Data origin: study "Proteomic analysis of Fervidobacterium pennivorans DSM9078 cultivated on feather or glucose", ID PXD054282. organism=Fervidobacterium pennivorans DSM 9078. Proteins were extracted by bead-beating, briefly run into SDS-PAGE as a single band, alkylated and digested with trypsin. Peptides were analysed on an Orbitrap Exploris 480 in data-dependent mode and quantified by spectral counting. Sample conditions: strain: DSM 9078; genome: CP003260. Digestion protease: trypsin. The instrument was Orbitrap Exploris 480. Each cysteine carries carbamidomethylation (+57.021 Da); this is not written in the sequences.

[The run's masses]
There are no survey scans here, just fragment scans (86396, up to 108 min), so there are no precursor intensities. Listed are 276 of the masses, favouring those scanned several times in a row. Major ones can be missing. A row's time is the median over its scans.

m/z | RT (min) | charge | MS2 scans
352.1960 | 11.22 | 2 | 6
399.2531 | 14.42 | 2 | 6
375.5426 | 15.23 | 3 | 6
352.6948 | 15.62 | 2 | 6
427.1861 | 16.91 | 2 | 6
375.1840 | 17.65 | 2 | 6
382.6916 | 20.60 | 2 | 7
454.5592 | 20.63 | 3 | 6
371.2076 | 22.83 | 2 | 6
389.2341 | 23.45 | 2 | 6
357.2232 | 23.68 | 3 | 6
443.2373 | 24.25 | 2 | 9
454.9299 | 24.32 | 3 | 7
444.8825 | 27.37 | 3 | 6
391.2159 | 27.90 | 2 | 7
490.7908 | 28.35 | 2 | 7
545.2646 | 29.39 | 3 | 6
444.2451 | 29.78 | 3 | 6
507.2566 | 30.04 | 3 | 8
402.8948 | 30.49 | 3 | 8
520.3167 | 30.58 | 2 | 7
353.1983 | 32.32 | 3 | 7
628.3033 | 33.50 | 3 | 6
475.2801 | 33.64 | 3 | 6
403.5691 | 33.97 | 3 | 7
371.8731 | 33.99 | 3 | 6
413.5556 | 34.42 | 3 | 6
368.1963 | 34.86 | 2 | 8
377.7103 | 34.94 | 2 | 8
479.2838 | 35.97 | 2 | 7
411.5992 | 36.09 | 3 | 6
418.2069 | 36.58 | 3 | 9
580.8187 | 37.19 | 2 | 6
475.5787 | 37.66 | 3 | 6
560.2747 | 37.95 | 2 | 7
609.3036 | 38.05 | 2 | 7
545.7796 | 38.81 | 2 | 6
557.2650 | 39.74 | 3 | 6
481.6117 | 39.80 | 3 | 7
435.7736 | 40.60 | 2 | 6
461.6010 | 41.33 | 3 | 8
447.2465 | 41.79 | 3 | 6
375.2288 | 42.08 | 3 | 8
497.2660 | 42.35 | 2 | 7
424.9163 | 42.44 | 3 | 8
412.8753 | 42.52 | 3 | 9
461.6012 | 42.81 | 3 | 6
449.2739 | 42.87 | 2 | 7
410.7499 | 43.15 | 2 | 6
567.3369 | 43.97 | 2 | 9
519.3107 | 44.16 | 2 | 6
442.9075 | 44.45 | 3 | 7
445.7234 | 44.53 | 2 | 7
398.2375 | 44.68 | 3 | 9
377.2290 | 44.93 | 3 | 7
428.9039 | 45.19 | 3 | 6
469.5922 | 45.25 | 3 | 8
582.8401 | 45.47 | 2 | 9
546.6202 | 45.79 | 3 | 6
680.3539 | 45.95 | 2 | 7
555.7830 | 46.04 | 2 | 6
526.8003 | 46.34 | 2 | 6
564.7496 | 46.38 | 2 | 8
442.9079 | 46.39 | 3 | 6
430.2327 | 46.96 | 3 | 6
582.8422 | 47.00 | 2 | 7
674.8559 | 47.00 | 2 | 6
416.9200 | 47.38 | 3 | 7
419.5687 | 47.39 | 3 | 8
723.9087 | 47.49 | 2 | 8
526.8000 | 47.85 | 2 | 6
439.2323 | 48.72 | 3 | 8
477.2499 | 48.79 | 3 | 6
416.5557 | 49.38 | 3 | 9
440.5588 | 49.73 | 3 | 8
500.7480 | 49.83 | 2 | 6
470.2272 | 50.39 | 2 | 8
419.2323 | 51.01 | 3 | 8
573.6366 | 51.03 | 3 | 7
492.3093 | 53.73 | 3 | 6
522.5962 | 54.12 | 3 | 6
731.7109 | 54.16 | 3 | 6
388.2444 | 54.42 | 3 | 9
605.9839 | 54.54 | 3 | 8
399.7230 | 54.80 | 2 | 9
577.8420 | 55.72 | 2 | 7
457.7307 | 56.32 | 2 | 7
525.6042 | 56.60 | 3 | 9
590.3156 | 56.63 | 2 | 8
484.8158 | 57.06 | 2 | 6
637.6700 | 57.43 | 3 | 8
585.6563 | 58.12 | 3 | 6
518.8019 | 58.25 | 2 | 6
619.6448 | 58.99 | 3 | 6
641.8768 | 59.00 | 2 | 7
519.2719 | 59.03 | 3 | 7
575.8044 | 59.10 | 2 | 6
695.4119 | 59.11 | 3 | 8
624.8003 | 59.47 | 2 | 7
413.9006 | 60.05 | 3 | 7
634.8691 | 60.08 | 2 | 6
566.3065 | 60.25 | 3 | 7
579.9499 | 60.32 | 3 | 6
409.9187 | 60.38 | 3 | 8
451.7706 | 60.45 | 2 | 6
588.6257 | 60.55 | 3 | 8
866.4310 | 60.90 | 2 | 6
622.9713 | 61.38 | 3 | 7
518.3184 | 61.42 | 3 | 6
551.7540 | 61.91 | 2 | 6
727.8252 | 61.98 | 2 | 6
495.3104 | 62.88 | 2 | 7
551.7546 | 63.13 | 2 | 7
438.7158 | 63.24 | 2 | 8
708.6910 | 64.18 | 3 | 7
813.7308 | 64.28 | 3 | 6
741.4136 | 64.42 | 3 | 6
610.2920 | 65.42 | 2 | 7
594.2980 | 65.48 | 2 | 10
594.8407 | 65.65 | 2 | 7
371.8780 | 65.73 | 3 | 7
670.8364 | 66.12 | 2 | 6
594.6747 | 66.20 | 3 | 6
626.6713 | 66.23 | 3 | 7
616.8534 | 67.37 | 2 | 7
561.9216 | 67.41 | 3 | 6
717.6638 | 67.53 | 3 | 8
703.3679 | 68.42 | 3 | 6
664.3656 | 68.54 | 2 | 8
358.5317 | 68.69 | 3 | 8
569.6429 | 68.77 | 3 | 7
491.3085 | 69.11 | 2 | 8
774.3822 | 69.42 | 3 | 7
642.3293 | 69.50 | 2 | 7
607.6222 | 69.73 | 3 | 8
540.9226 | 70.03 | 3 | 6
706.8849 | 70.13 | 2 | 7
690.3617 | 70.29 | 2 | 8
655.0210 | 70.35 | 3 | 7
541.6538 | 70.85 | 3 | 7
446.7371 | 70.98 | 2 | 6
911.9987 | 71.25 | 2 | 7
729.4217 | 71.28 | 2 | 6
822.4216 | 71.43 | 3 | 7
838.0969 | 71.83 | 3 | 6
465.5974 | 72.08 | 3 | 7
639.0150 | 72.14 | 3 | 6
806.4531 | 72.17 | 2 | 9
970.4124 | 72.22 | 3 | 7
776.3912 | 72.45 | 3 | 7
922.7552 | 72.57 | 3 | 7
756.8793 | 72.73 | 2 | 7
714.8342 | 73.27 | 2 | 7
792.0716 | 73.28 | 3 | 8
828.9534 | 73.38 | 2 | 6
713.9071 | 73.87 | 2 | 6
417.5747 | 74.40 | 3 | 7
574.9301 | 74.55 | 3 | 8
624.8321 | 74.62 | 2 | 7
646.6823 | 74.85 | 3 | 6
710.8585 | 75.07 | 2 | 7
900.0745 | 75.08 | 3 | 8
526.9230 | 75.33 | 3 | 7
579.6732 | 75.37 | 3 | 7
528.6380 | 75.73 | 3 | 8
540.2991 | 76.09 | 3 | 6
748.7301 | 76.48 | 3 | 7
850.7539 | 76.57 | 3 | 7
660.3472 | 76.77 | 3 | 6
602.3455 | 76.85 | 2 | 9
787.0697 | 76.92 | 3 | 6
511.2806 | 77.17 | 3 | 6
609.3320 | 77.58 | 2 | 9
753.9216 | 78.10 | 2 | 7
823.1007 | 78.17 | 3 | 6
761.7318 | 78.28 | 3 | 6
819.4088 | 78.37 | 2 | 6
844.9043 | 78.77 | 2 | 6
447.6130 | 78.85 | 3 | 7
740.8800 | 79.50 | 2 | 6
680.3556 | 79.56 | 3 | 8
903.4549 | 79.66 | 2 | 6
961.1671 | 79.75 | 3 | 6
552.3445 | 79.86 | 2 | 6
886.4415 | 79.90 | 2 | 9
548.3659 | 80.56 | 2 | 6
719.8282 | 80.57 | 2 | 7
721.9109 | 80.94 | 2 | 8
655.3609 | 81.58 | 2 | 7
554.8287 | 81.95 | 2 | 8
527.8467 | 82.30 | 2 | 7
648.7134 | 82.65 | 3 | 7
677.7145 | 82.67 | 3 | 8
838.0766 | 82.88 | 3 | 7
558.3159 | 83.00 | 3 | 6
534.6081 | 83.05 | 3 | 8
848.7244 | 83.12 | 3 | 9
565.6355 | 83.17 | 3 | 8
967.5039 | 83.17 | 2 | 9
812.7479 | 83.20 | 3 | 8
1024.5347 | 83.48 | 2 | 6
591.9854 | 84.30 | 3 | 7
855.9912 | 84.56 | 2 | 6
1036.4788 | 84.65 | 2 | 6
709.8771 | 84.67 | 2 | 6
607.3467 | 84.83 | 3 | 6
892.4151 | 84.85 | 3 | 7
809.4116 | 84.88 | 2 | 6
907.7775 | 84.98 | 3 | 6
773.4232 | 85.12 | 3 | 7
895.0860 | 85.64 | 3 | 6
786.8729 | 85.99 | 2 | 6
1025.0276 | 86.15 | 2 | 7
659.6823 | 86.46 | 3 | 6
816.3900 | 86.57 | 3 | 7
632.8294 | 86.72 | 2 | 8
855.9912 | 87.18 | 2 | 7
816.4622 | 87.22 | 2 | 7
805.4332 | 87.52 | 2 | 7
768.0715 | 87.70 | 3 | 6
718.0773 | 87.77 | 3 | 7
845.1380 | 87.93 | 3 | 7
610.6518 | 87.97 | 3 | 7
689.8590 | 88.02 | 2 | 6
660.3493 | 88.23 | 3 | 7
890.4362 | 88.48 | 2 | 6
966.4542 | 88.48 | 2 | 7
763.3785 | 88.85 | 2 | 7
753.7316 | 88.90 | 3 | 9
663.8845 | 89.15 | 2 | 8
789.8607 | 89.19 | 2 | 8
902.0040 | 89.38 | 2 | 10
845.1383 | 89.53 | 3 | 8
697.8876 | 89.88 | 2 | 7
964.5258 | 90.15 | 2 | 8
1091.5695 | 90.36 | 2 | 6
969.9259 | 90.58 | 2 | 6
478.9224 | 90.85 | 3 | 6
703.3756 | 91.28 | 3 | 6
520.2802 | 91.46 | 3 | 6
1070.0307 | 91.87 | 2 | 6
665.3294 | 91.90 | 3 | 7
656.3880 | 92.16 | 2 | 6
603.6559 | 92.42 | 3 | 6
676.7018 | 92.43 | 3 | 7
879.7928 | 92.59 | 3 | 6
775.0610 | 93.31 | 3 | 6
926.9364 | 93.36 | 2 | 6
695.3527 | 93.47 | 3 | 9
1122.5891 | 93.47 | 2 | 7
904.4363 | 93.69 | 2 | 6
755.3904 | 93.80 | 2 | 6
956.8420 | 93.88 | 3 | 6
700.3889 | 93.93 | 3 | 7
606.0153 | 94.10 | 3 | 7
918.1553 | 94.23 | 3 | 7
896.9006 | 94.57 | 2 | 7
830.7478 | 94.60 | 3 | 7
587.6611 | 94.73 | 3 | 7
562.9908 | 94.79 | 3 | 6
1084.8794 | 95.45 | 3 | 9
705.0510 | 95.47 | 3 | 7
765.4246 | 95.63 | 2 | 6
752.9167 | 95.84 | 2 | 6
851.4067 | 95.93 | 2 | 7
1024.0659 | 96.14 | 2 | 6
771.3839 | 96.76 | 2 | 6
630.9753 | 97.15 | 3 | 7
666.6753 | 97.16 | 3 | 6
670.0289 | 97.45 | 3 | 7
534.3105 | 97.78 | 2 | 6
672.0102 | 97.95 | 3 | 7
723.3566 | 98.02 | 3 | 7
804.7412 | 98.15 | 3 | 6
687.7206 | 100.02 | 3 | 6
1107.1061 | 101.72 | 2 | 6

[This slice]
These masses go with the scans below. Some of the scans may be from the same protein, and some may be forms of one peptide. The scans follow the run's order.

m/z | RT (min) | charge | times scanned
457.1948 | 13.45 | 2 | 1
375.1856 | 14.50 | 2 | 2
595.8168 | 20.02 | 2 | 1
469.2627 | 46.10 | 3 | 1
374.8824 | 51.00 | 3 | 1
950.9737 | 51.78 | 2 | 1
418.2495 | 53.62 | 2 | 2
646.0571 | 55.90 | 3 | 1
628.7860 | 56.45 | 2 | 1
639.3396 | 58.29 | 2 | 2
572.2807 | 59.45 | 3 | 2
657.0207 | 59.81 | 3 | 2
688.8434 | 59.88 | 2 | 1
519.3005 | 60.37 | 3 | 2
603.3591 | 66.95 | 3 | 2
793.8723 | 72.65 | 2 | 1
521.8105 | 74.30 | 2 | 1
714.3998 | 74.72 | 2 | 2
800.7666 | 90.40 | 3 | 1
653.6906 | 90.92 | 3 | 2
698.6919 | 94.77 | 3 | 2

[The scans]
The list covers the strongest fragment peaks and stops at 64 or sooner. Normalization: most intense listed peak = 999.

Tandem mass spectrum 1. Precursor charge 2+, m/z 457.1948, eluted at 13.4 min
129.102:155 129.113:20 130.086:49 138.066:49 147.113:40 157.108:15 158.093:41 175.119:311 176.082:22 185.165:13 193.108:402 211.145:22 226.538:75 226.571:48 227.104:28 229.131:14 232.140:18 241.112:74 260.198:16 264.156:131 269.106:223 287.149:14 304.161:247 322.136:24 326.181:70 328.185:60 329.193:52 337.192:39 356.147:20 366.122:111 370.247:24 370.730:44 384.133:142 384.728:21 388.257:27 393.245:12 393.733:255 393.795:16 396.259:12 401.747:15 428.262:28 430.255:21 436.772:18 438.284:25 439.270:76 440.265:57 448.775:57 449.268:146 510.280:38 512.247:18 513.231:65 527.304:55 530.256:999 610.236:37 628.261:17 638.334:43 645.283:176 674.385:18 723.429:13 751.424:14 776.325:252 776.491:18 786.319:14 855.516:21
Explained peaks: 129.113 [R immonium], 157.108 [y1-H2O], 158.093 [y1-NH3], 175.119 [y1], 227.104 [internal PE], 241.112 [a2], 269.106 [b2], 304.161 [y2], 356.147 [internal PEE], 366.122 [b3-H2O], 384.133 [b3], 512.247 [y4-H2O], 513.231 [y4-NH3], 530.256 [y4], 628.261 [y5-NH3], 645.283 [y5], 776.325 [y6]
Candidate peptides:
#1 HMDPEER, very high, 99%
Source protein: Pyrimidine-nucleoside phosphorylase (Ferpe_0082, H9U9Q1)

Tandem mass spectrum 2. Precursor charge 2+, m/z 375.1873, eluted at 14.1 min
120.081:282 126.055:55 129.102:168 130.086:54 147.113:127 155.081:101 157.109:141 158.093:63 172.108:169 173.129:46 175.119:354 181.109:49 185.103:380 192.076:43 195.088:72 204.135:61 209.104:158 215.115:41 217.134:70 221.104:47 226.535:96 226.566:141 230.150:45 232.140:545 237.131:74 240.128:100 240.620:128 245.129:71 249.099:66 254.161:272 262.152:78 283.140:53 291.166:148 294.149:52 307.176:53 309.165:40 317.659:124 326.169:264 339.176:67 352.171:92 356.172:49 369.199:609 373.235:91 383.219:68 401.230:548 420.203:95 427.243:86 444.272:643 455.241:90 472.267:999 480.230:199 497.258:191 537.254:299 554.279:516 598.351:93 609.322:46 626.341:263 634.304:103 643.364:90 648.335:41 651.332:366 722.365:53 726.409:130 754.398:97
Explained peaks: 129.102 [y1-H2O], 130.086 [y1-NH3], 147.113 [y1], 204.135 [y2], 291.166 [y3], 420.203 [y4]
Candidate peptides:
#1 ESLESGK, low, 55%
#2 none of these, low, 45%
Source protein: Pyrimidine-nucleoside phosphorylase (Ferpe_0082, H9U9Q1), if the peptide is right
Probably mixed in: RPFAPGQHGR [z=3] - 175.119 [y1], 232.140 [y2], 254.161 [b2], 369.199 [y3], 401.230 [b3], 472.267 [b4], 497.258 [y4], 554.279 [y5], 626.341 [b6], 651.332 [y6], 722.365 [y7], 754.398 [b7]

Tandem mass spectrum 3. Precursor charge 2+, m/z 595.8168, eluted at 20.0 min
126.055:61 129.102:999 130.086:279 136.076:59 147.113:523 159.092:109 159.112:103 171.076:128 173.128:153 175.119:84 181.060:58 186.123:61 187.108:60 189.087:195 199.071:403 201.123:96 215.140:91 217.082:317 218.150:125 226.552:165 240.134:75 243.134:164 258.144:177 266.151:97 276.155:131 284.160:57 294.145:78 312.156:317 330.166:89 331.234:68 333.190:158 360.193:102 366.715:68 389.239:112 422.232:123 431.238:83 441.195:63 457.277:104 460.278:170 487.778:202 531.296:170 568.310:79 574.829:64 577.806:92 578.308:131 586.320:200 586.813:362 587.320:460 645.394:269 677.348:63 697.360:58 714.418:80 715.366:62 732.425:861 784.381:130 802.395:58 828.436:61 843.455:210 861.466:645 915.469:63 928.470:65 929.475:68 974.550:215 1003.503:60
Explained peaks: 129.102 [y1-H2O], 130.086 [y1-NH3], 147.113 [y1], 173.128 [internal SL-CO], 186.123 [internal GK], 189.087 [a2], 199.071 [b2-H2O], 201.123 [internal SL], 215.140 [internal LE-CO], 217.082 [b2], 243.134 [internal LE], 258.144 [y2-H2O], 276.155 [y2], 312.156 [b3-H2O], 330.166 [b3], 366.715 [y7 2+], 389.239 [y3], 422.232 [y8-H2O 2+], 431.238 [y8 2+], 441.195 [b4-H2O], 460.278 [y4], 487.778 [y9 2+], 531.296 [y10 2+], 586.813 [precursor-H2O 2+], 587.320 [precursor-H2O 2+ 13C], 645.394 [y6], 714.418 [y7-H2O], 732.425 [y7], 784.381 [b8-H2O], 802.395 [b8], 843.455 [y8-H2O], 861.466 [y8], 915.469 [b9], 974.550 [y9]
Candidate peptides:
#1 ESLESGKALEK, very high, 99%
Source protein: Pyrimidine-nucleoside phosphorylase (Ferpe_0082, H9U9Q1)

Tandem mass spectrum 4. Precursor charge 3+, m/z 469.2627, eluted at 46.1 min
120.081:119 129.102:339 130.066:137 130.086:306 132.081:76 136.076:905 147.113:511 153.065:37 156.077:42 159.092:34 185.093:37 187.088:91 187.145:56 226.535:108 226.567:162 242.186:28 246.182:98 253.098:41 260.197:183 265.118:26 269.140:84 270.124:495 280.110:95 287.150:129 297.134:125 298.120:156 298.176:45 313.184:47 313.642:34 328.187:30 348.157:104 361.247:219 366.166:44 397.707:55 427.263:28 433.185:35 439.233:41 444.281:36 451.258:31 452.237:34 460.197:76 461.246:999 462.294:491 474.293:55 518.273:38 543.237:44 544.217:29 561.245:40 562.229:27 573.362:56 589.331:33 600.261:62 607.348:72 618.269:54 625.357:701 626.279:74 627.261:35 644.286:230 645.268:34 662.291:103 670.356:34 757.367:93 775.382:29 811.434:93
Explained peaks: 129.102 [y1-H2O], 130.086 [y1-NH3], 136.076 [Y immonium], 147.113 [y1], 242.186 [b2], 246.182 [y2], 328.187 [internal VLD], 427.263 [b5], 474.293 [y4], 573.362 [y5], 670.356 [b8]
Candidate peptides:
#1 KLAGGADGYVLDVK, moderate, 70%
#2 none of these, very low, 30%
Source protein: Pyrimidine-nucleoside phosphorylase (Ferpe_0082, H9U9Q1), if the peptide is right

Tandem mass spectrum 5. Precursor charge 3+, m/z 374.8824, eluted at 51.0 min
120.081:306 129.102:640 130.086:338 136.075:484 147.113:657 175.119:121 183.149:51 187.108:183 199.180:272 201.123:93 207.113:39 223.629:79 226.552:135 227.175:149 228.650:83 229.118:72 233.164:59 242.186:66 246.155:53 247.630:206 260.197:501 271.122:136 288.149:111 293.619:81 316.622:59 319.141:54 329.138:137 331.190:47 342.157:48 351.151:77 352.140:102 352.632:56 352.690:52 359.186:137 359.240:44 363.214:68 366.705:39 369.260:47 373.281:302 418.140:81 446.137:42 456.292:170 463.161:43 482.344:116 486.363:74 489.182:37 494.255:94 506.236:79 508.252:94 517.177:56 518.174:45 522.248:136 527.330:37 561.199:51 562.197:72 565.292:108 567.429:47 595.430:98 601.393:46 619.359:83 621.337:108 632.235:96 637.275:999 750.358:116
Explained peaks: 129.102 [y1-H2O], 130.086 [y1-NH3], 136.075 [Y immonium], 147.113 [y1], 199.180 [internal II-CO], 201.123 [internal DI-CO], 227.175 [internal II], 229.118 [internal DI], 242.186 [y2-H2O], 260.197 [y2], 271.122 [b2-NH3], 288.149 [b2], 319.141 [b5 2+], 331.190 [a3], 342.157 [b3-NH3], 359.186 [b3], 373.281 [y3], 486.363 [y4], 494.255 [a4], 506.236 [internal RAYD], 522.248 [b4], 601.393 [y5], 637.275 [b5], 750.358 [b6]
Candidate peptides:
#1 MRAYDIILK, very high, 99%
Source protein: Pyrimidine-nucleoside phosphorylase (Ferpe_0082, H9U9Q1)

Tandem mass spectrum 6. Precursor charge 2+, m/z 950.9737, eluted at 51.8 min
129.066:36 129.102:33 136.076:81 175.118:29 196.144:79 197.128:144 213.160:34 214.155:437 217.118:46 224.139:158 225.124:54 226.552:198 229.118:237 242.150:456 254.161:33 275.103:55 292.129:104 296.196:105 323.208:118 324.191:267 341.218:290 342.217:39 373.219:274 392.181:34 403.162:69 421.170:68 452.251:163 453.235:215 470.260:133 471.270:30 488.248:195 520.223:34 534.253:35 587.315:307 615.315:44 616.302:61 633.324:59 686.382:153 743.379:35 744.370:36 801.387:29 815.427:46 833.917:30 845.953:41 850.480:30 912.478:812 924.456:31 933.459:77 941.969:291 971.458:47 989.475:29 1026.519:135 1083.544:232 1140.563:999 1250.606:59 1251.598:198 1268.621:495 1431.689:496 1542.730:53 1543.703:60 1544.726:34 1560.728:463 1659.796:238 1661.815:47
Explained peaks: 136.076 [Y immonium], 213.160 [internal LV], 214.155 [a2], 217.118 [y2], 224.139 [b2-H2O], 225.124 [b2-NH3], 229.118 [internal VE], 242.150 [b2], 254.161 [internal RP], 292.129 [internal YQ], 323.208 [b3-H2O], 324.191 [b3-NH3], 341.218 [b3], 373.219 [y3], 392.181 [internal VEY], 403.162 [internal EYQ-H2O], 421.170 [internal EYQ], 452.251 [b4-H2O], 453.235 [b4-NH3], 470.260 [b4], 488.248 [y4], 587.315 [y5], 615.315 [b5-H2O], 616.302 [b5-NH3], 633.324 [b5], 686.382 [y6], 743.379 [b6-H2O], 815.427 [y7], 833.917 [b15-H2O 2+], 912.478 [y8], 941.969 [precursor-H2O 2+], 971.458 [b9-H2O], 989.475 [b9], 1026.519 [y9], 1083.544 [y10], 1140.563 [y11], 1250.606 [y12-H2O], 1251.598 [y12-NH3], 1268.621 [y12], 1431.689 [y13], 1542.730 [y14-H2O], 1543.703 [y14-NH3], 1560.728 [y14], 1659.796 [y15]
Candidate peptides:
#1 QLVEYQGGNPEVVDRPT, very high, 99%
Source protein: Pyrimidine-nucleoside phosphorylase (Ferpe_0082, H9U9Q1)

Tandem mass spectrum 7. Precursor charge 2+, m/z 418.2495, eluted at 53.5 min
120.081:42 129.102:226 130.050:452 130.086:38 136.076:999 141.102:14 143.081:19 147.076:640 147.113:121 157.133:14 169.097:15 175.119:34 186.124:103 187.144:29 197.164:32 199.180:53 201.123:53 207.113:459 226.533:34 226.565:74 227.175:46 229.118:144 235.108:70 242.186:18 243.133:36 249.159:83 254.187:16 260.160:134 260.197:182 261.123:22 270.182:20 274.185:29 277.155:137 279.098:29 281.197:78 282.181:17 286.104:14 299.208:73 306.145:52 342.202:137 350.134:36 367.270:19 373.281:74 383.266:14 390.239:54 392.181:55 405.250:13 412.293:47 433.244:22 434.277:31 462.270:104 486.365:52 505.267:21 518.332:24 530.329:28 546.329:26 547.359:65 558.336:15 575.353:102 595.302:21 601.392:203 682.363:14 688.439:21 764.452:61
Compared with scan 5, this peptide measures about 287.14 Da lighter. The peaks in common include scan 5's y1, y2, y3, y4 and y5. Moved by the same mass: that scan's b4 to 235.108 (b2 here), b5 to 350.134 (b3 here).
Explained peaks: 129.102 [y1-H2O], 130.086 [y1-NH3], 136.076 [Y immonium], 147.113 [y1], 207.113 [a2], 235.108 [b2], 242.186 [y2-H2O], 260.197 [y2], 342.202 [internal DII], 350.134 [b3], 373.281 [y3], 392.181 [internal YDI], 486.365 [y4], 505.267 [internal YDII], 601.392 [y5], 764.452 [y6]
Candidate peptides:
#1 AYDIILK, high, 95%
Source protein: Pyrimidine-nucleoside phosphorylase (Ferpe_0082, H9U9Q1)

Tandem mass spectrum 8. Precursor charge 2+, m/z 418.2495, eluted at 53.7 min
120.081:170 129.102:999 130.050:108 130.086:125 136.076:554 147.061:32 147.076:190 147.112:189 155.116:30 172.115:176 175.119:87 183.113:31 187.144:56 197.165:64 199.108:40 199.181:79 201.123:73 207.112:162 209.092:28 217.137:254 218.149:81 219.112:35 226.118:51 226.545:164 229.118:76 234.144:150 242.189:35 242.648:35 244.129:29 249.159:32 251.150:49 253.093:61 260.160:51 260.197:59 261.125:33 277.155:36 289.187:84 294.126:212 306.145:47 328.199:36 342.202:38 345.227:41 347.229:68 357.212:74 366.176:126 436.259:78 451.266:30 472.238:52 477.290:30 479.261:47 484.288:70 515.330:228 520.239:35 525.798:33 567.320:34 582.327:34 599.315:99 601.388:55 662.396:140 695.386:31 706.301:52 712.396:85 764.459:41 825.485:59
Same precursor as scan 7 and at about the same time. Recurring here: that scan's y1, y2, y5 and y6.
Explained peaks: 129.102 [y1-H2O], 130.086 [y1-NH3], 136.076 [Y immonium], 147.112 [y1], 207.112 [a2], 242.189 [y2-H2O], 260.197 [y2], 601.388 [y5], 764.459 [y6]
Candidate peptides:
#1 AYDIILK, moderate, 65%
#2 none of these, very low, 35%
Source protein: Pyrimidine-nucleoside phosphorylase (Ferpe_0082, H9U9Q1), if the peptide is right

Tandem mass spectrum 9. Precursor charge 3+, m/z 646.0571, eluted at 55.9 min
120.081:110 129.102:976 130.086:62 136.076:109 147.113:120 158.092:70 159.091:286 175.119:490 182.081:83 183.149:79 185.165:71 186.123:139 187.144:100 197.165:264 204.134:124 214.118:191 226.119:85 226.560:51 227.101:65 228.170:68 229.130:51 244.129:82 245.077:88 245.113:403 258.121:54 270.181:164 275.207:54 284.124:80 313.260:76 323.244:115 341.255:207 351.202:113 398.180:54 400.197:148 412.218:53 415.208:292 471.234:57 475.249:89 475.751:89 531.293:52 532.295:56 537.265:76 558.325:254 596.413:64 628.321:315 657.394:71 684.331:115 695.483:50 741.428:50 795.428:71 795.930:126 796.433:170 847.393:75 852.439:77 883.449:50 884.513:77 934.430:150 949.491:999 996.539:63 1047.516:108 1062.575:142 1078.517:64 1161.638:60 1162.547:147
Explained peaks: 129.102 [y1-H2O], 130.086 [y1-NH3], 147.113 [y1], 275.207 [y2], 558.325 [y5], 596.413 [b6], 657.394 [y6], 695.483 [b7], 884.513 [y8]
Candidate peptides:
#1 KIGIAIVGQTANLVPADKK, high, 90%
Source protein: Pyrimidine-nucleoside phosphorylase (Ferpe_0082, H9U9Q1)

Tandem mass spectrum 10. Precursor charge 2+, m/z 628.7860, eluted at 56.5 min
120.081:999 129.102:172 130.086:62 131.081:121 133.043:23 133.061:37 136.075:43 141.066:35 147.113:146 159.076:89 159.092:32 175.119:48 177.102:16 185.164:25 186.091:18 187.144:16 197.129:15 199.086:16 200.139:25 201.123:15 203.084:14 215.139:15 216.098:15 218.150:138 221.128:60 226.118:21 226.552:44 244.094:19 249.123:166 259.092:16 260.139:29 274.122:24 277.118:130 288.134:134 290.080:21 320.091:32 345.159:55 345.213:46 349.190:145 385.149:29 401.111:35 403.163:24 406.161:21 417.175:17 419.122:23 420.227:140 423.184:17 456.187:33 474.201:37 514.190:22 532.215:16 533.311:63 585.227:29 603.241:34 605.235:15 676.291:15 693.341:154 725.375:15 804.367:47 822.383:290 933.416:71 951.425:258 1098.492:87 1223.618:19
Explained peaks: 120.081 [F immonium], 129.102 [y1-H2O], 130.086 [y1-NH3], 131.081 [a2], 133.043 [C(cam) immonium], 141.066 [b2-H2O], 147.113 [y1], 159.076 [b2], 200.139 [y2-H2O], 201.123 [y2-NH3], 203.084 [internal AM], 218.150 [y2], 221.128 [internal TF-CO], 249.123 [internal TF], 259.092 [internal EE], 274.122 [internal CL], 277.118 [internal FE], 288.134 [b3-H2O], 290.080 [internal EC], 345.159 [internal CLA], 349.190 [y3], 401.111 [internal EEC-H2O], 403.163 [internal ECL], 406.161 [internal FEE], 417.175 [b4-H2O], 419.122 [internal EEC], 420.227 [y4], 474.201 [internal ECLA], 533.311 [y5], 693.341 [y6], 804.367 [y7-H2O], 822.383 [y7], 933.416 [y8-H2O], 951.425 [y8], 1098.492 [y9]
Candidate peptides:
#1 GTFEECLAMAK, very high, 99%
Source protein: Pyrimidine-nucleoside phosphorylase (Ferpe_0082, H9U9Q1)

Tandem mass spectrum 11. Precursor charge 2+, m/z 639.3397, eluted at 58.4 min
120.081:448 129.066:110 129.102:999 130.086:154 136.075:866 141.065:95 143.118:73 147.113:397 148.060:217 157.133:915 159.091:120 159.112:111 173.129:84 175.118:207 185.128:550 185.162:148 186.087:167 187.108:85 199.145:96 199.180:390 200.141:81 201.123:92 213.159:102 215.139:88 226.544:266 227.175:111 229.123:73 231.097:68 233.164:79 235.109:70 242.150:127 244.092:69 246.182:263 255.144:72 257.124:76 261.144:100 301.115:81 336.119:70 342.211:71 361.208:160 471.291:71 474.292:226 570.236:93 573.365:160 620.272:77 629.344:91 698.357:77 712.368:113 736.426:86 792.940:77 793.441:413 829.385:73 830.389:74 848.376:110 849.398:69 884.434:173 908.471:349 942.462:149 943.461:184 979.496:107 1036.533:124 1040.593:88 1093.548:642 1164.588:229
Explained peaks: 129.066 [internal AG], 129.102 [y1-H2O], 130.086 [y1-NH3], 136.075 [Y immonium], 147.113 [y1], 157.133 [a2], 185.128 [b2], 186.087 [internal AGG], 213.159 [internal VL], 242.150 [b3], 244.092 [internal GAD], 246.182 [y2], 257.124 [internal AGGA], 301.115 [internal GGAD], 336.119 [internal DGY], 361.208 [y3], 474.292 [y4], 573.365 [y5], 736.426 [y6], 793.441 [y7], 908.471 [y8], 1036.533 [y10], 1093.548 [y11], 1164.588 [y12]
Candidate peptides:
#1 LAGGADGYVLDVK, very high, 99%
Source protein: Pyrimidine-nucleoside phosphorylase (Ferpe_0082, H9U9Q1)

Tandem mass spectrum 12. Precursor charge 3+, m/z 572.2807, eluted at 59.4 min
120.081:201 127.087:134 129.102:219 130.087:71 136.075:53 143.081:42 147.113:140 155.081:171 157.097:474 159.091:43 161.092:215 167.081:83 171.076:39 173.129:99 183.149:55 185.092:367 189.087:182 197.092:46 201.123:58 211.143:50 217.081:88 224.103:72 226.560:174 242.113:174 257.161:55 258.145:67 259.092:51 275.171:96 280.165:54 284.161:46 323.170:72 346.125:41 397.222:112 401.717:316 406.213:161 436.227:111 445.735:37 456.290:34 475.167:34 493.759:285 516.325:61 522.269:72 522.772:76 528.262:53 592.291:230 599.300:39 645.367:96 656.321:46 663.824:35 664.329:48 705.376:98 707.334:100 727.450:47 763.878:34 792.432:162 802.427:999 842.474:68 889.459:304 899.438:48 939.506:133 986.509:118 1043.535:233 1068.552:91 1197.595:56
Explained peaks: 120.081 [F immonium], 129.102 [y1-H2O], 130.087 [y1-NH3], 147.113 [y1], 161.092 [a2], 171.076 [b2-H2O], 189.087 [b2], 284.161 [b3-H2O], 346.125 [internal SEE], 475.167 [internal SEEE], 516.325 [y4], 599.300 [y9 2+], 645.367 [y5], 663.824 [y10 2+], 664.329 [y10 2+ 13C], 707.334 [y11 2+], 763.878 [y12 2+], 792.432 [y6], 939.506 [y7], 1068.552 [y8], 1197.595 [y9]
Candidate peptides:
#1 TSLSEEEFFENVRK, very high, 99%
Source protein: Pyrimidine-nucleoside phosphorylase (Ferpe_0082, H9U9Q1)
Probably mixed in: VGPSPLWMQK [z=2] - 157.097 [b2], 275.171 [y2], 406.213 [y3], 592.291 [y4], 705.376 [y5], 802.427 [y6], 889.459 [y7], 986.509 [y8], 1043.535 [y9]

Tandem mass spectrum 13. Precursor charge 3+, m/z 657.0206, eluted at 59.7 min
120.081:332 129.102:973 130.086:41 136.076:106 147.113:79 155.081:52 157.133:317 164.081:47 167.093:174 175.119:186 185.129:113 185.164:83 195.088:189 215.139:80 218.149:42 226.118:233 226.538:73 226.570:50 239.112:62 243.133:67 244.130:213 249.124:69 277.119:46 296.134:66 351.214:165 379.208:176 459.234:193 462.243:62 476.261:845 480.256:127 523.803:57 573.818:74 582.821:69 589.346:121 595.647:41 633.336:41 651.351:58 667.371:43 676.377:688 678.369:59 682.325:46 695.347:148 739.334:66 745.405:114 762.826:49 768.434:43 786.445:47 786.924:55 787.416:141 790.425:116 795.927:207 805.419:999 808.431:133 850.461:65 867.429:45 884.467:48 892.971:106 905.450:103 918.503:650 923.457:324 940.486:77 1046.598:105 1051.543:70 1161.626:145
Explained peaks: 120.081 [F immonium], 155.081 [internal PG], 157.133 [a2], 167.093 [internal GH-CO], 175.119 [y1], 185.129 [b2], 195.088 [internal GH], 215.139 [internal TI], 239.112 [internal HT], 243.133 [internal LE], 244.130 [internal DK], 296.134 [internal GHT], 351.214 [a4], 379.208 [b4], 459.234 [y4-NH3], 462.243 [b5-H2O], 476.261 [y4], 480.256 [b5], 523.803 [y9 2+], 573.818 [b12-H2O 2+], 582.821 [b12 2+], 589.346 [y5], 595.647 [y17 3+], 651.351 [precursor-NH3 3+], 676.377 [y6], 695.347 [b8], 745.405 [y14 2+], 786.924 [b16-H2O 2+], 787.416 [y7-H2O], 790.425 [b9-H2O], 795.927 [b16 2+], 805.419 [y7], 808.431 [b9], 892.971 [y17 2+], 905.450 [b10-H2O], 918.503 [y8], 923.457 [b10], 1046.598 [y9], 1051.543 [b11], 1161.626 [y10]
Candidate peptides:
#1 ALGHTGGTIDKLESIPGFR, very high, 99%
Source protein: Pyrimidine-nucleoside phosphorylase (Ferpe_0082, H9U9Q1)

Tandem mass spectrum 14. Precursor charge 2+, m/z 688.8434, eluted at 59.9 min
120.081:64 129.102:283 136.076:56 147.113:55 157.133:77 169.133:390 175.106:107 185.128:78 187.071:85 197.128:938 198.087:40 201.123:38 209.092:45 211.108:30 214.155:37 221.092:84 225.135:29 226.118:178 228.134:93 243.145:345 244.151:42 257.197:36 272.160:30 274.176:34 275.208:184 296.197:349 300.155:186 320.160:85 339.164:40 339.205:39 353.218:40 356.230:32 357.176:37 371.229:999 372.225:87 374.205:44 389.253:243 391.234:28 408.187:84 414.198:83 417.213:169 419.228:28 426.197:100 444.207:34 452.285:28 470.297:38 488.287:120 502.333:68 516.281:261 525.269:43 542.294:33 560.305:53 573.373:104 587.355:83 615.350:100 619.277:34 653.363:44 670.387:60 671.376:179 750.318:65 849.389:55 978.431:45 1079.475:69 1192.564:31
Explained peaks: 157.133 [a2], 185.128 [b2], 619.277 [y6], 750.318 [y7], 849.389 [y8], 978.431 [y9], 1079.475 [y10], 1192.564 [y11]
Candidate peptides:
#1 AILTEVMANSGDR, moderate, 80%
#2 none of these, very low, 20%
Source protein: Pyrimidine-nucleoside phosphorylase (Ferpe_0082, H9U9Q1), if the peptide is right

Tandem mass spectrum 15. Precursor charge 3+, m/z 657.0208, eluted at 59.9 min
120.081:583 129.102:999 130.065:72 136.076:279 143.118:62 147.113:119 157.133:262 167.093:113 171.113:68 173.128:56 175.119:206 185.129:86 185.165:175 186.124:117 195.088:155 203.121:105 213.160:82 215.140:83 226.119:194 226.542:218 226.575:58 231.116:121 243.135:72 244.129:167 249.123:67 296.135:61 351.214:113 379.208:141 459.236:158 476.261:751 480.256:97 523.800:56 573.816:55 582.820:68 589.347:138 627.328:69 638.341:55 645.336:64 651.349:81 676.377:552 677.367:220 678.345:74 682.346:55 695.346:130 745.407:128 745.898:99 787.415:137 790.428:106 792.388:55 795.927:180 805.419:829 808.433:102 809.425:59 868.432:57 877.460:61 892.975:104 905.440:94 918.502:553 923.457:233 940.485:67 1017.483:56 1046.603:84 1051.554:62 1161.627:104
Same precursor as scan 13 and at about the same time. The peaks in common include that scan's y6, y7, y8, y9, y9 2+, y10, y14 2+ and y17 2+.
Explained peaks: 120.081 [F immonium], 143.118 [internal LG-CO], 157.133 [a2], 167.093 [internal GH-CO], 171.113 [internal LG], 175.119 [y1], 185.129 [b2], 195.088 [internal GH], 215.140 [internal TI], 243.135 [internal LE], 244.129 [internal DK], 296.135 [internal GHT], 351.214 [a4], 379.208 [b4], 459.236 [y4-NH3], 476.261 [y4], 480.256 [b5], 523.800 [y9 2+], 573.816 [b12-H2O 2+], 582.820 [b12 2+], 589.347 [y5], 638.341 [b13-H2O 2+], 651.349 [precursor-NH3 3+], 676.377 [y6], 682.346 [b14-NH3 2+], 695.346 [b8], 745.407 [y14 2+], 787.415 [y7-H2O], 790.428 [b9-H2O], 795.927 [b16 2+], 805.419 [y7], 808.433 [b9], 892.975 [y17 2+], 905.440 [b10-H2O], 918.502 [y8], 923.457 [b10], 1046.603 [y9], 1051.554 [b11], 1161.627 [y10]
Candidate peptides:
#1 ALGHTGGTIDKLESIPGFR, very high, 99%
Source protein: Pyrimidine-nucleoside phosphorylase (Ferpe_0082, H9U9Q1)

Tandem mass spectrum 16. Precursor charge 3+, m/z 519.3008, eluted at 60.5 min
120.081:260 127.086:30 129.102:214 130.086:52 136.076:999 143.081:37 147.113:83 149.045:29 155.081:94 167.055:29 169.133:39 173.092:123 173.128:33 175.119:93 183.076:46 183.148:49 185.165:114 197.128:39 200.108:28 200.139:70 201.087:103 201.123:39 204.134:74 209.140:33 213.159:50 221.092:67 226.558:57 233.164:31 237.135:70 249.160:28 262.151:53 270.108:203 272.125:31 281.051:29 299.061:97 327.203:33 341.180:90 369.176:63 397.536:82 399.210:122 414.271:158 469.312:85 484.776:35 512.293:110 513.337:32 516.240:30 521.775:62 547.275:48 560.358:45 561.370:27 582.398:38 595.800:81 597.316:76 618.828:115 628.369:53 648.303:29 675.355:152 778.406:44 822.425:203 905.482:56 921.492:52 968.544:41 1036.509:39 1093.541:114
Explained peaks: 129.102 [y1-H2O], 130.086 [y1-NH3], 147.113 [y1], 200.139 [b2], 204.134 [y2], 414.271 [y4], 469.312 [b5], 513.337 [y5], 582.398 [b6], 628.369 [y6]
Candidate peptides:
#1 KAVAVLTNMDVPLGK, high, 90%
Source protein: Pyrimidine-nucleoside phosphorylase (Ferpe_0082, H9U9Q1)

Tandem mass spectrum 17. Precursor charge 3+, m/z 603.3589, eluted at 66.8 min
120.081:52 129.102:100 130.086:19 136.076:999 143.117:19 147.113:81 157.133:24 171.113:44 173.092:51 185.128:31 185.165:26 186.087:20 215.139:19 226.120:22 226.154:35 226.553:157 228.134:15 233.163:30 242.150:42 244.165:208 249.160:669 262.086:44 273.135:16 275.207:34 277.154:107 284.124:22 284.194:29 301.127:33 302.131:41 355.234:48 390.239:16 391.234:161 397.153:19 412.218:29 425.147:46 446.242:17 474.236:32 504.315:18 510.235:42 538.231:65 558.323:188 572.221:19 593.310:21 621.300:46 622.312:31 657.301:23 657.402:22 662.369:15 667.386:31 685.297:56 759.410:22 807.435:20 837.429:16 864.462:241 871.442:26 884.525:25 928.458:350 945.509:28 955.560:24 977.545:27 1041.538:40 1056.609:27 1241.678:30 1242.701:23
Compared with scan 9, this peptide measures about 128.09 Da lighter. Recurring here: scan 9's y1, y2, y5, y6 and y8.
Explained peaks: 129.102 [y1-H2O], 130.086 [y1-NH3], 143.117 [a2], 147.113 [y1], 171.113 [b2], 275.207 [y2], 284.194 [b3], 355.234 [b4], 390.239 [y3], 558.323 [y5], 657.402 [y6], 662.369 [y13-NH3 2+], 884.525 [y8], 955.560 [y9], 1056.609 [y10], 1241.678 [y12]
Candidate peptides:
#1 IGIAIVGQTANLVPADKK, high, 90%
Source protein: Pyrimidine-nucleoside phosphorylase (Ferpe_0082, H9U9Q1)
Probably mixed in: YLGGM[Oxidation]YIFPK [z=2] - 244.165 [y2], 277.154 [b2], 391.234 [y3], 504.315 [y4], 538.231 [b5], 667.386 [y5], 871.442 [y7], 928.458 [y8], 1041.538 [y9]

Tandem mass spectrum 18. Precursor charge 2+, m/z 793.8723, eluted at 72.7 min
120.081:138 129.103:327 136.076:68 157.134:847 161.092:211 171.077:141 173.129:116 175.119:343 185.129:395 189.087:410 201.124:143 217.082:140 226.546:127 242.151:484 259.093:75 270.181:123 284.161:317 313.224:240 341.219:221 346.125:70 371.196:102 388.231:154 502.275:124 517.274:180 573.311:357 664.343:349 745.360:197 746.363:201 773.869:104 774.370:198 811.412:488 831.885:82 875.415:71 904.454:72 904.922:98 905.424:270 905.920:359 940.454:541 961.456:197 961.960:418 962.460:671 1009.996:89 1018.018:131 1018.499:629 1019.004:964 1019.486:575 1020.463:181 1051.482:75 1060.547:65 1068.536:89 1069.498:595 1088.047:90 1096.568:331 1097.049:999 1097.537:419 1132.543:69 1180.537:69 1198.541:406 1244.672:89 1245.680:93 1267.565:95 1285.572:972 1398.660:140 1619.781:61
Relative to scan 12, the neutral mass is about 128.09 Da lighter. Shared peaks include that scan's b2. Shifted by that mass: scan 12's y4 to 388.231 (y3 here), y5 to 517.274 (y4 here), y6 to 664.343 (y5 here), y7 to 811.412 (y6 here), y8 to 940.454 (y7 here).
Explained peaks: 120.081 [F immonium], 161.092 [a2], 171.077 [b2-H2O], 175.119 [y1], 189.087 [b2], 284.161 [b3-H2O], 346.125 [internal SEE], 371.196 [b4-H2O], 388.231 [y3], 517.274 [y4], 664.343 [y5], 811.412 [y6], 940.454 [y7], 1051.482 [y8-H2O], 1069.498 [y8], 1180.537 [y9-H2O], 1198.541 [y9], 1267.565 [y10-H2O], 1285.572 [y10], 1398.660 [y11]
Candidate peptides:
#1 TSLSEEEFFENVR, very high, 99%
Source protein: Pyrimidine-nucleoside phosphorylase (Ferpe_0082, H9U9Q1)

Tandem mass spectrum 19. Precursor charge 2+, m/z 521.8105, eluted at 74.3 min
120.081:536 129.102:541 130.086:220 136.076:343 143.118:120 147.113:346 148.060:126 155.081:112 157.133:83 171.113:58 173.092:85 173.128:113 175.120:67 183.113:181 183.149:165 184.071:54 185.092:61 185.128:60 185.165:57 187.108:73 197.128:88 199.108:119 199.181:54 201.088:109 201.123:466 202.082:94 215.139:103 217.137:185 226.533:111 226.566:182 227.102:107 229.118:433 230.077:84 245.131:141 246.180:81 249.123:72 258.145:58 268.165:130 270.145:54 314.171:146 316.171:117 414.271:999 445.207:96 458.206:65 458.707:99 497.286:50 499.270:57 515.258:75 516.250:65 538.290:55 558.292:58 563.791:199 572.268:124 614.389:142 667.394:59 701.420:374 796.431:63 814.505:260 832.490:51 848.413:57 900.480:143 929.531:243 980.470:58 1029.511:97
Explained peaks: 129.102 [y1-H2O], 130.086 [y1-NH3], 147.113 [y1], 201.123 [a2], 229.118 [b2], 268.165 [internal IPG], 414.271 [y4], 614.389 [y6], 701.420 [y7], 814.505 [y8], 929.531 [y9]
Candidate peptides:
#1 IDLSSIPGIK, very high, 99%
Source protein: Pyrimidine-nucleoside phosphorylase (Ferpe_0082, H9U9Q1)

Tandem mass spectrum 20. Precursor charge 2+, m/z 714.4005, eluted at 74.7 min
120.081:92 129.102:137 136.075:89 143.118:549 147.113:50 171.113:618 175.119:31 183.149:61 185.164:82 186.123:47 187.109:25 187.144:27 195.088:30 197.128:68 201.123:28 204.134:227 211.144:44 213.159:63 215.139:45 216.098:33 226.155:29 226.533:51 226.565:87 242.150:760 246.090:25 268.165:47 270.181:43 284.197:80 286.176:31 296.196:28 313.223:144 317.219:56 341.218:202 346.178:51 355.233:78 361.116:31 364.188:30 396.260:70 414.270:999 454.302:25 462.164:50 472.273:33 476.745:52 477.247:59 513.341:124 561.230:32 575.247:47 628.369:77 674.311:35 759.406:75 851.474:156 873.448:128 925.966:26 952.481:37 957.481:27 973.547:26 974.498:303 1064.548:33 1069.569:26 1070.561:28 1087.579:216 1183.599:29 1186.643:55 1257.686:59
Compared with scan 16, this peptide measures about 128.09 Da lighter. Recurring here: that scan's y1, y2, y4, y5 and y6. Moved by the same mass: that scan's b5 to 341.218 (b4 here), b6 to 454.302 (b5 here).
Explained peaks: 129.102 [y1-H2O], 143.118 [a2], 147.113 [y1], 171.113 [b2], 183.149 [internal PL-CO], 185.164 [internal VL-CO], 186.123 [y2-H2O], 187.109 [y2-NH3], 187.144 [internal LT-CO], 197.128 [internal VP], 204.134 [y2], 211.144 [internal PL], 213.159 [internal VL], 215.139 [internal LT], 216.098 [internal TN], 242.150 [b3], 246.090 [internal NM], 268.165 [internal PLG], 270.181 [internal VAV], 284.197 [internal AVL], 313.223 [a4], 317.219 [y3], 341.218 [b4], 361.116 [internal NMD], 396.260 [y4-H2O], 414.270 [y4], 454.302 [b5], 462.164 [internal TNMD], 513.341 [y5], 628.369 [y6], 759.406 [y7], 873.448 [y8], 974.498 [y9], 1069.569 [y10-H2O], 1070.561 [y10-NH3], 1087.579 [y10], 1186.643 [y11], 1257.686 [y12]
Candidate peptides:
#1 AVAVLTNMDVPLGK, very high, 99%
Source protein: Pyrimidine-nucleoside phosphorylase (Ferpe_0082, H9U9Q1)

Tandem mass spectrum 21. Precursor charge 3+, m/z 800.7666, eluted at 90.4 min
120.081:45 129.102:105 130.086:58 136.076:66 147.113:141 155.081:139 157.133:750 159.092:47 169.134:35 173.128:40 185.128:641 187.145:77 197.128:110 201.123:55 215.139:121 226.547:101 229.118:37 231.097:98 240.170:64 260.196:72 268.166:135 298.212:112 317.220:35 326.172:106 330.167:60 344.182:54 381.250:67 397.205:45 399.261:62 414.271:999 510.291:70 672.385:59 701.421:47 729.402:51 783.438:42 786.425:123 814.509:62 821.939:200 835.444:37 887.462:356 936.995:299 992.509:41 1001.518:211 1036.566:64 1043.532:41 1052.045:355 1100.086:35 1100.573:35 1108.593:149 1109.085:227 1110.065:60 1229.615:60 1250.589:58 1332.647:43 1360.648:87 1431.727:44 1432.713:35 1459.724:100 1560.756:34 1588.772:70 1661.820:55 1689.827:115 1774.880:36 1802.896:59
Compared with scan 19, this peptide measures about 1357.67 Da heavier. Recurring here: that scan's y1, y4, y7 and y8.
Explained peaks: 129.102 [y1-H2O], 130.086 [y1-NH3], 147.113 [y1], 155.081 [internal PG], 157.133 [a2], 173.128 [internal LS-CO], 185.128 [b2], 187.145 [internal LT-CO], 197.128 [internal LT-H2O], 201.123 [internal LS], 215.139 [internal LT], 229.118 [internal EV], 231.097 [internal TE], 260.196 [y2], 268.166 [internal IPG], 298.212 [b3], 317.220 [y3], 326.172 [internal LTE-H2O], 330.167 [internal TEV], 344.182 [internal LTE], 381.250 [b4-H2O], 399.261 [b4], 414.271 [y4], 510.291 [b5-H2O], 701.421 [y7], 729.402 [y14 2+], 786.425 [y15 2+], 814.509 [y8], 821.939 [y16 2+], 887.462 [y17 2+], 936.995 [y18 2+], 992.509 [y19-H2O 2+], 1001.518 [y19 2+], 1043.532 [y20-NH3 2+], 1052.045 [y20 2+], 1108.593 [y21 2+]
Candidate peptides:
#1 AILTEVMANSGDRIDLSSIPGIK, very high, 99%
Source protein: Pyrimidine-nucleoside phosphorylase (Ferpe_0082, H9U9Q1)

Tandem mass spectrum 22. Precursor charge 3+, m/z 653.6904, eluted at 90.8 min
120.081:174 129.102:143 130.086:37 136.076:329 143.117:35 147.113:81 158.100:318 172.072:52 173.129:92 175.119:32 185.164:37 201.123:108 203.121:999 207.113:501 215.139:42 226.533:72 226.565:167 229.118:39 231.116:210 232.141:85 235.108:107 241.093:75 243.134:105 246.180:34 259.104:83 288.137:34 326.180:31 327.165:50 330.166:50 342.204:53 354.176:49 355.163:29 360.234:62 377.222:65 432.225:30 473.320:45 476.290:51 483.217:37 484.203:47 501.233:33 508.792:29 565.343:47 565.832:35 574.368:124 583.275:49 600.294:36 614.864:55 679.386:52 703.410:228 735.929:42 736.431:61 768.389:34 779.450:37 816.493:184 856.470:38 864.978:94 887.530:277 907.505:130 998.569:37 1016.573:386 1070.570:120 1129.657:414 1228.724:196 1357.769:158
Explained peaks: 172.072 [internal GN], 173.129 [internal SL-CO], 175.119 [y1], 201.123 [internal SL], 203.121 [a2], 215.139 [internal TL], 229.118 [internal EV], 231.116 [b2], 232.141 [y2], 241.093 [internal GNS-H2O], 243.134 [internal LE], 259.104 [internal GNS], 288.137 [b3], 330.166 [internal SLE], 342.204 [internal LEV], 360.234 [y3], 473.320 [y4], 508.792 [y9 2+], 574.368 [y5], 614.864 [y11 2+], 679.386 [y12 2+], 703.410 [y6], 735.929 [y13 2+], 736.431 [y13 2+ 13C], 779.450 [y14 2+], 816.493 [y7], 856.470 [y16-NH3 2+], 864.978 [y16 2+], 887.530 [y8], 998.569 [y9-H2O], 1016.573 [y9], 1129.657 [y10], 1228.724 [y11], 1357.769 [y12]
Candidate peptides:
#1 MVGNSLEVLEAIETLKGR, very high, 99%
Source protein: Pyrimidine-nucleoside phosphorylase (Ferpe_0082, H9U9Q1)
Probably mixed in: SFYGNFLVMVK [z=2] - 147.113 [y1], 235.108 [b2], 246.180 [y2], 377.222 [y3], 476.290 [y4], 907.505 [y8], 1070.570 [y9]

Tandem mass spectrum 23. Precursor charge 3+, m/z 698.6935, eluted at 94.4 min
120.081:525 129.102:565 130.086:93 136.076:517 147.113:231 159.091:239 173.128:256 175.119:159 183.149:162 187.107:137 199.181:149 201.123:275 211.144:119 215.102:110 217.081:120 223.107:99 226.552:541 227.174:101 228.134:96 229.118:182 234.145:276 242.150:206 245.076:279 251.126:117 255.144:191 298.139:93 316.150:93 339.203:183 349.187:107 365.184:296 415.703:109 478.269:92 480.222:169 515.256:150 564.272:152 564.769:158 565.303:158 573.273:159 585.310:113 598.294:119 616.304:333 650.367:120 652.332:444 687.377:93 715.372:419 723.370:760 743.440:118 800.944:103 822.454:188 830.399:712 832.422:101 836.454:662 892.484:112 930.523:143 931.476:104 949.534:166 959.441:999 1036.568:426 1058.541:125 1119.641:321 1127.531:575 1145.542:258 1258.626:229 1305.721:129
Explained peaks: 129.102 [y1-H2O], 130.086 [y1-NH3], 147.113 [y1], 173.128 [internal TV-CO], 187.107 [internal VS], 199.181 [internal LI-CO], 201.123 [internal TV], 215.102 [internal VD], 217.081 [internal DE-CO], 227.174 [internal LI], 229.118 [internal EV], 234.145 [y2], 245.076 [internal DE], 298.139 [internal TVD-H2O], 316.150 [internal TVD], 349.187 [b7-H2O 2+], 365.184 [y3], 415.703 [b8 2+], 478.269 [y4], 480.222 [b9 2+], 515.256 [b5], 564.272 [b11-H2O 2+], 564.769 [b11-H2O 2+ 13C], 565.303 [y5], 573.273 [b11 2+], 598.294 [b6-H2O], 616.304 [b6], 652.332 [y6], 687.377 [a7], 715.372 [b7], 723.370 [y7], 830.399 [b8], 836.454 [y8], 949.534 [y9], 959.441 [b9], 1036.568 [y10], 1127.531 [b11-H2O], 1145.542 [b11], 1258.626 [b12]
Candidate peptides:
#1 RDATATVDEVSLIASSIMSK, very high, 99%
Source protein: Pyrimidine-nucleoside phosphorylase (Ferpe_0082, H9U9Q1)

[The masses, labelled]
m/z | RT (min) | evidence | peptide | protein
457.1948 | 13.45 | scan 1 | HMDPEER | Pyrimidine-nucleoside phosphorylase (H9U9Q1)
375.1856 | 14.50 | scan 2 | ESLESGK (uncertain) | Pyrimidine-nucleoside phosphorylase (H9U9Q1), if the peptide is right
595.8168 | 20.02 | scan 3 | ESLESGKALEK | Pyrimidine-nucleoside phosphorylase (H9U9Q1)
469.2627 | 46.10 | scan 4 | KLAGGADGYVLDVK (uncertain) | Pyrimidine-nucleoside phosphorylase (H9U9Q1), if the peptide is right
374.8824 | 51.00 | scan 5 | MRAYDIILK | Pyrimidine-nucleoside phosphorylase (H9U9Q1)
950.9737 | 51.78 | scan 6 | QLVEYQGGNPEVVDRPT | Pyrimidine-nucleoside phosphorylase (H9U9Q1)
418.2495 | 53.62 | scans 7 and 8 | AYDIILK | Pyrimidine-nucleoside phosphorylase (H9U9Q1)
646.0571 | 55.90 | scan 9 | KIGIAIVGQTANLVPADKK | Pyrimidine-nucleoside phosphorylase (H9U9Q1)
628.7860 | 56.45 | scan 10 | GTFEECLAMAK | Pyrimidine-nucleoside phosphorylase (H9U9Q1)
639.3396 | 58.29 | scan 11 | LAGGADGYVLDVK | Pyrimidine-nucleoside phosphorylase (H9U9Q1)
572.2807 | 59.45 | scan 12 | TSLSEEEFFENVRK | Pyrimidine-nucleoside phosphorylase (H9U9Q1)
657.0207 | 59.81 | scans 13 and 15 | ALGHTGGTIDKLESIPGFR | Pyrimidine-nucleoside phosphorylase (H9U9Q1)
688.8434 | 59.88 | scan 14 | AILTEVMANSGDR (uncertain) | Pyrimidine-nucleoside phosphorylase (H9U9Q1), if the peptide is right
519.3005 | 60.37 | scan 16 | KAVAVLTNMDVPLGK | Pyrimidine-nucleoside phosphorylase (H9U9Q1)
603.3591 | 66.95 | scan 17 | IGIAIVGQTANLVPADKK | Pyrimidine-nucleoside phosphorylase (H9U9Q1)
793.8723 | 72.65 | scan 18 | TSLSEEEFFENVR | Pyrimidine-nucleoside phosphorylase (H9U9Q1)
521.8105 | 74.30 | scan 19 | IDLSSIPGIK | Pyrimidine-nucleoside phosphorylase (H9U9Q1)
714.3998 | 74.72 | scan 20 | AVAVLTNMDVPLGK | Pyrimidine-nucleoside phosphorylase (H9U9Q1)
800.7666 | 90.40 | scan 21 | AILTEVMANSGDRIDLSSIPGIK | Pyrimidine-nucleoside phosphorylase (H9U9Q1)
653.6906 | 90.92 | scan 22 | MVGNSLEVLEAIETLKGR | Pyrimidine-nucleoside phosphorylase (H9U9Q1)
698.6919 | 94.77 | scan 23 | RDATATVDEVSLIASSIMSK | Pyrimidine-nucleoside phosphorylase (H9U9Q1)

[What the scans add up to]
- Scans 1, 3, 5, 6, 7, 9, 10, 11, 12, 13, 15, 16, 17, 18, 19, 20, 21, 22 and 23: 18 peptides of Pyrimidine-nucleoside phosphorylase (Ferpe_0082, H9U9Q1). These scans cover residues 1-9, 49-78, 113-163, 168-187, 189-201, 231-263, 286-307 and 310-326 of its 434 residues. Scans 2, 4, 8 and 14 may belong here too.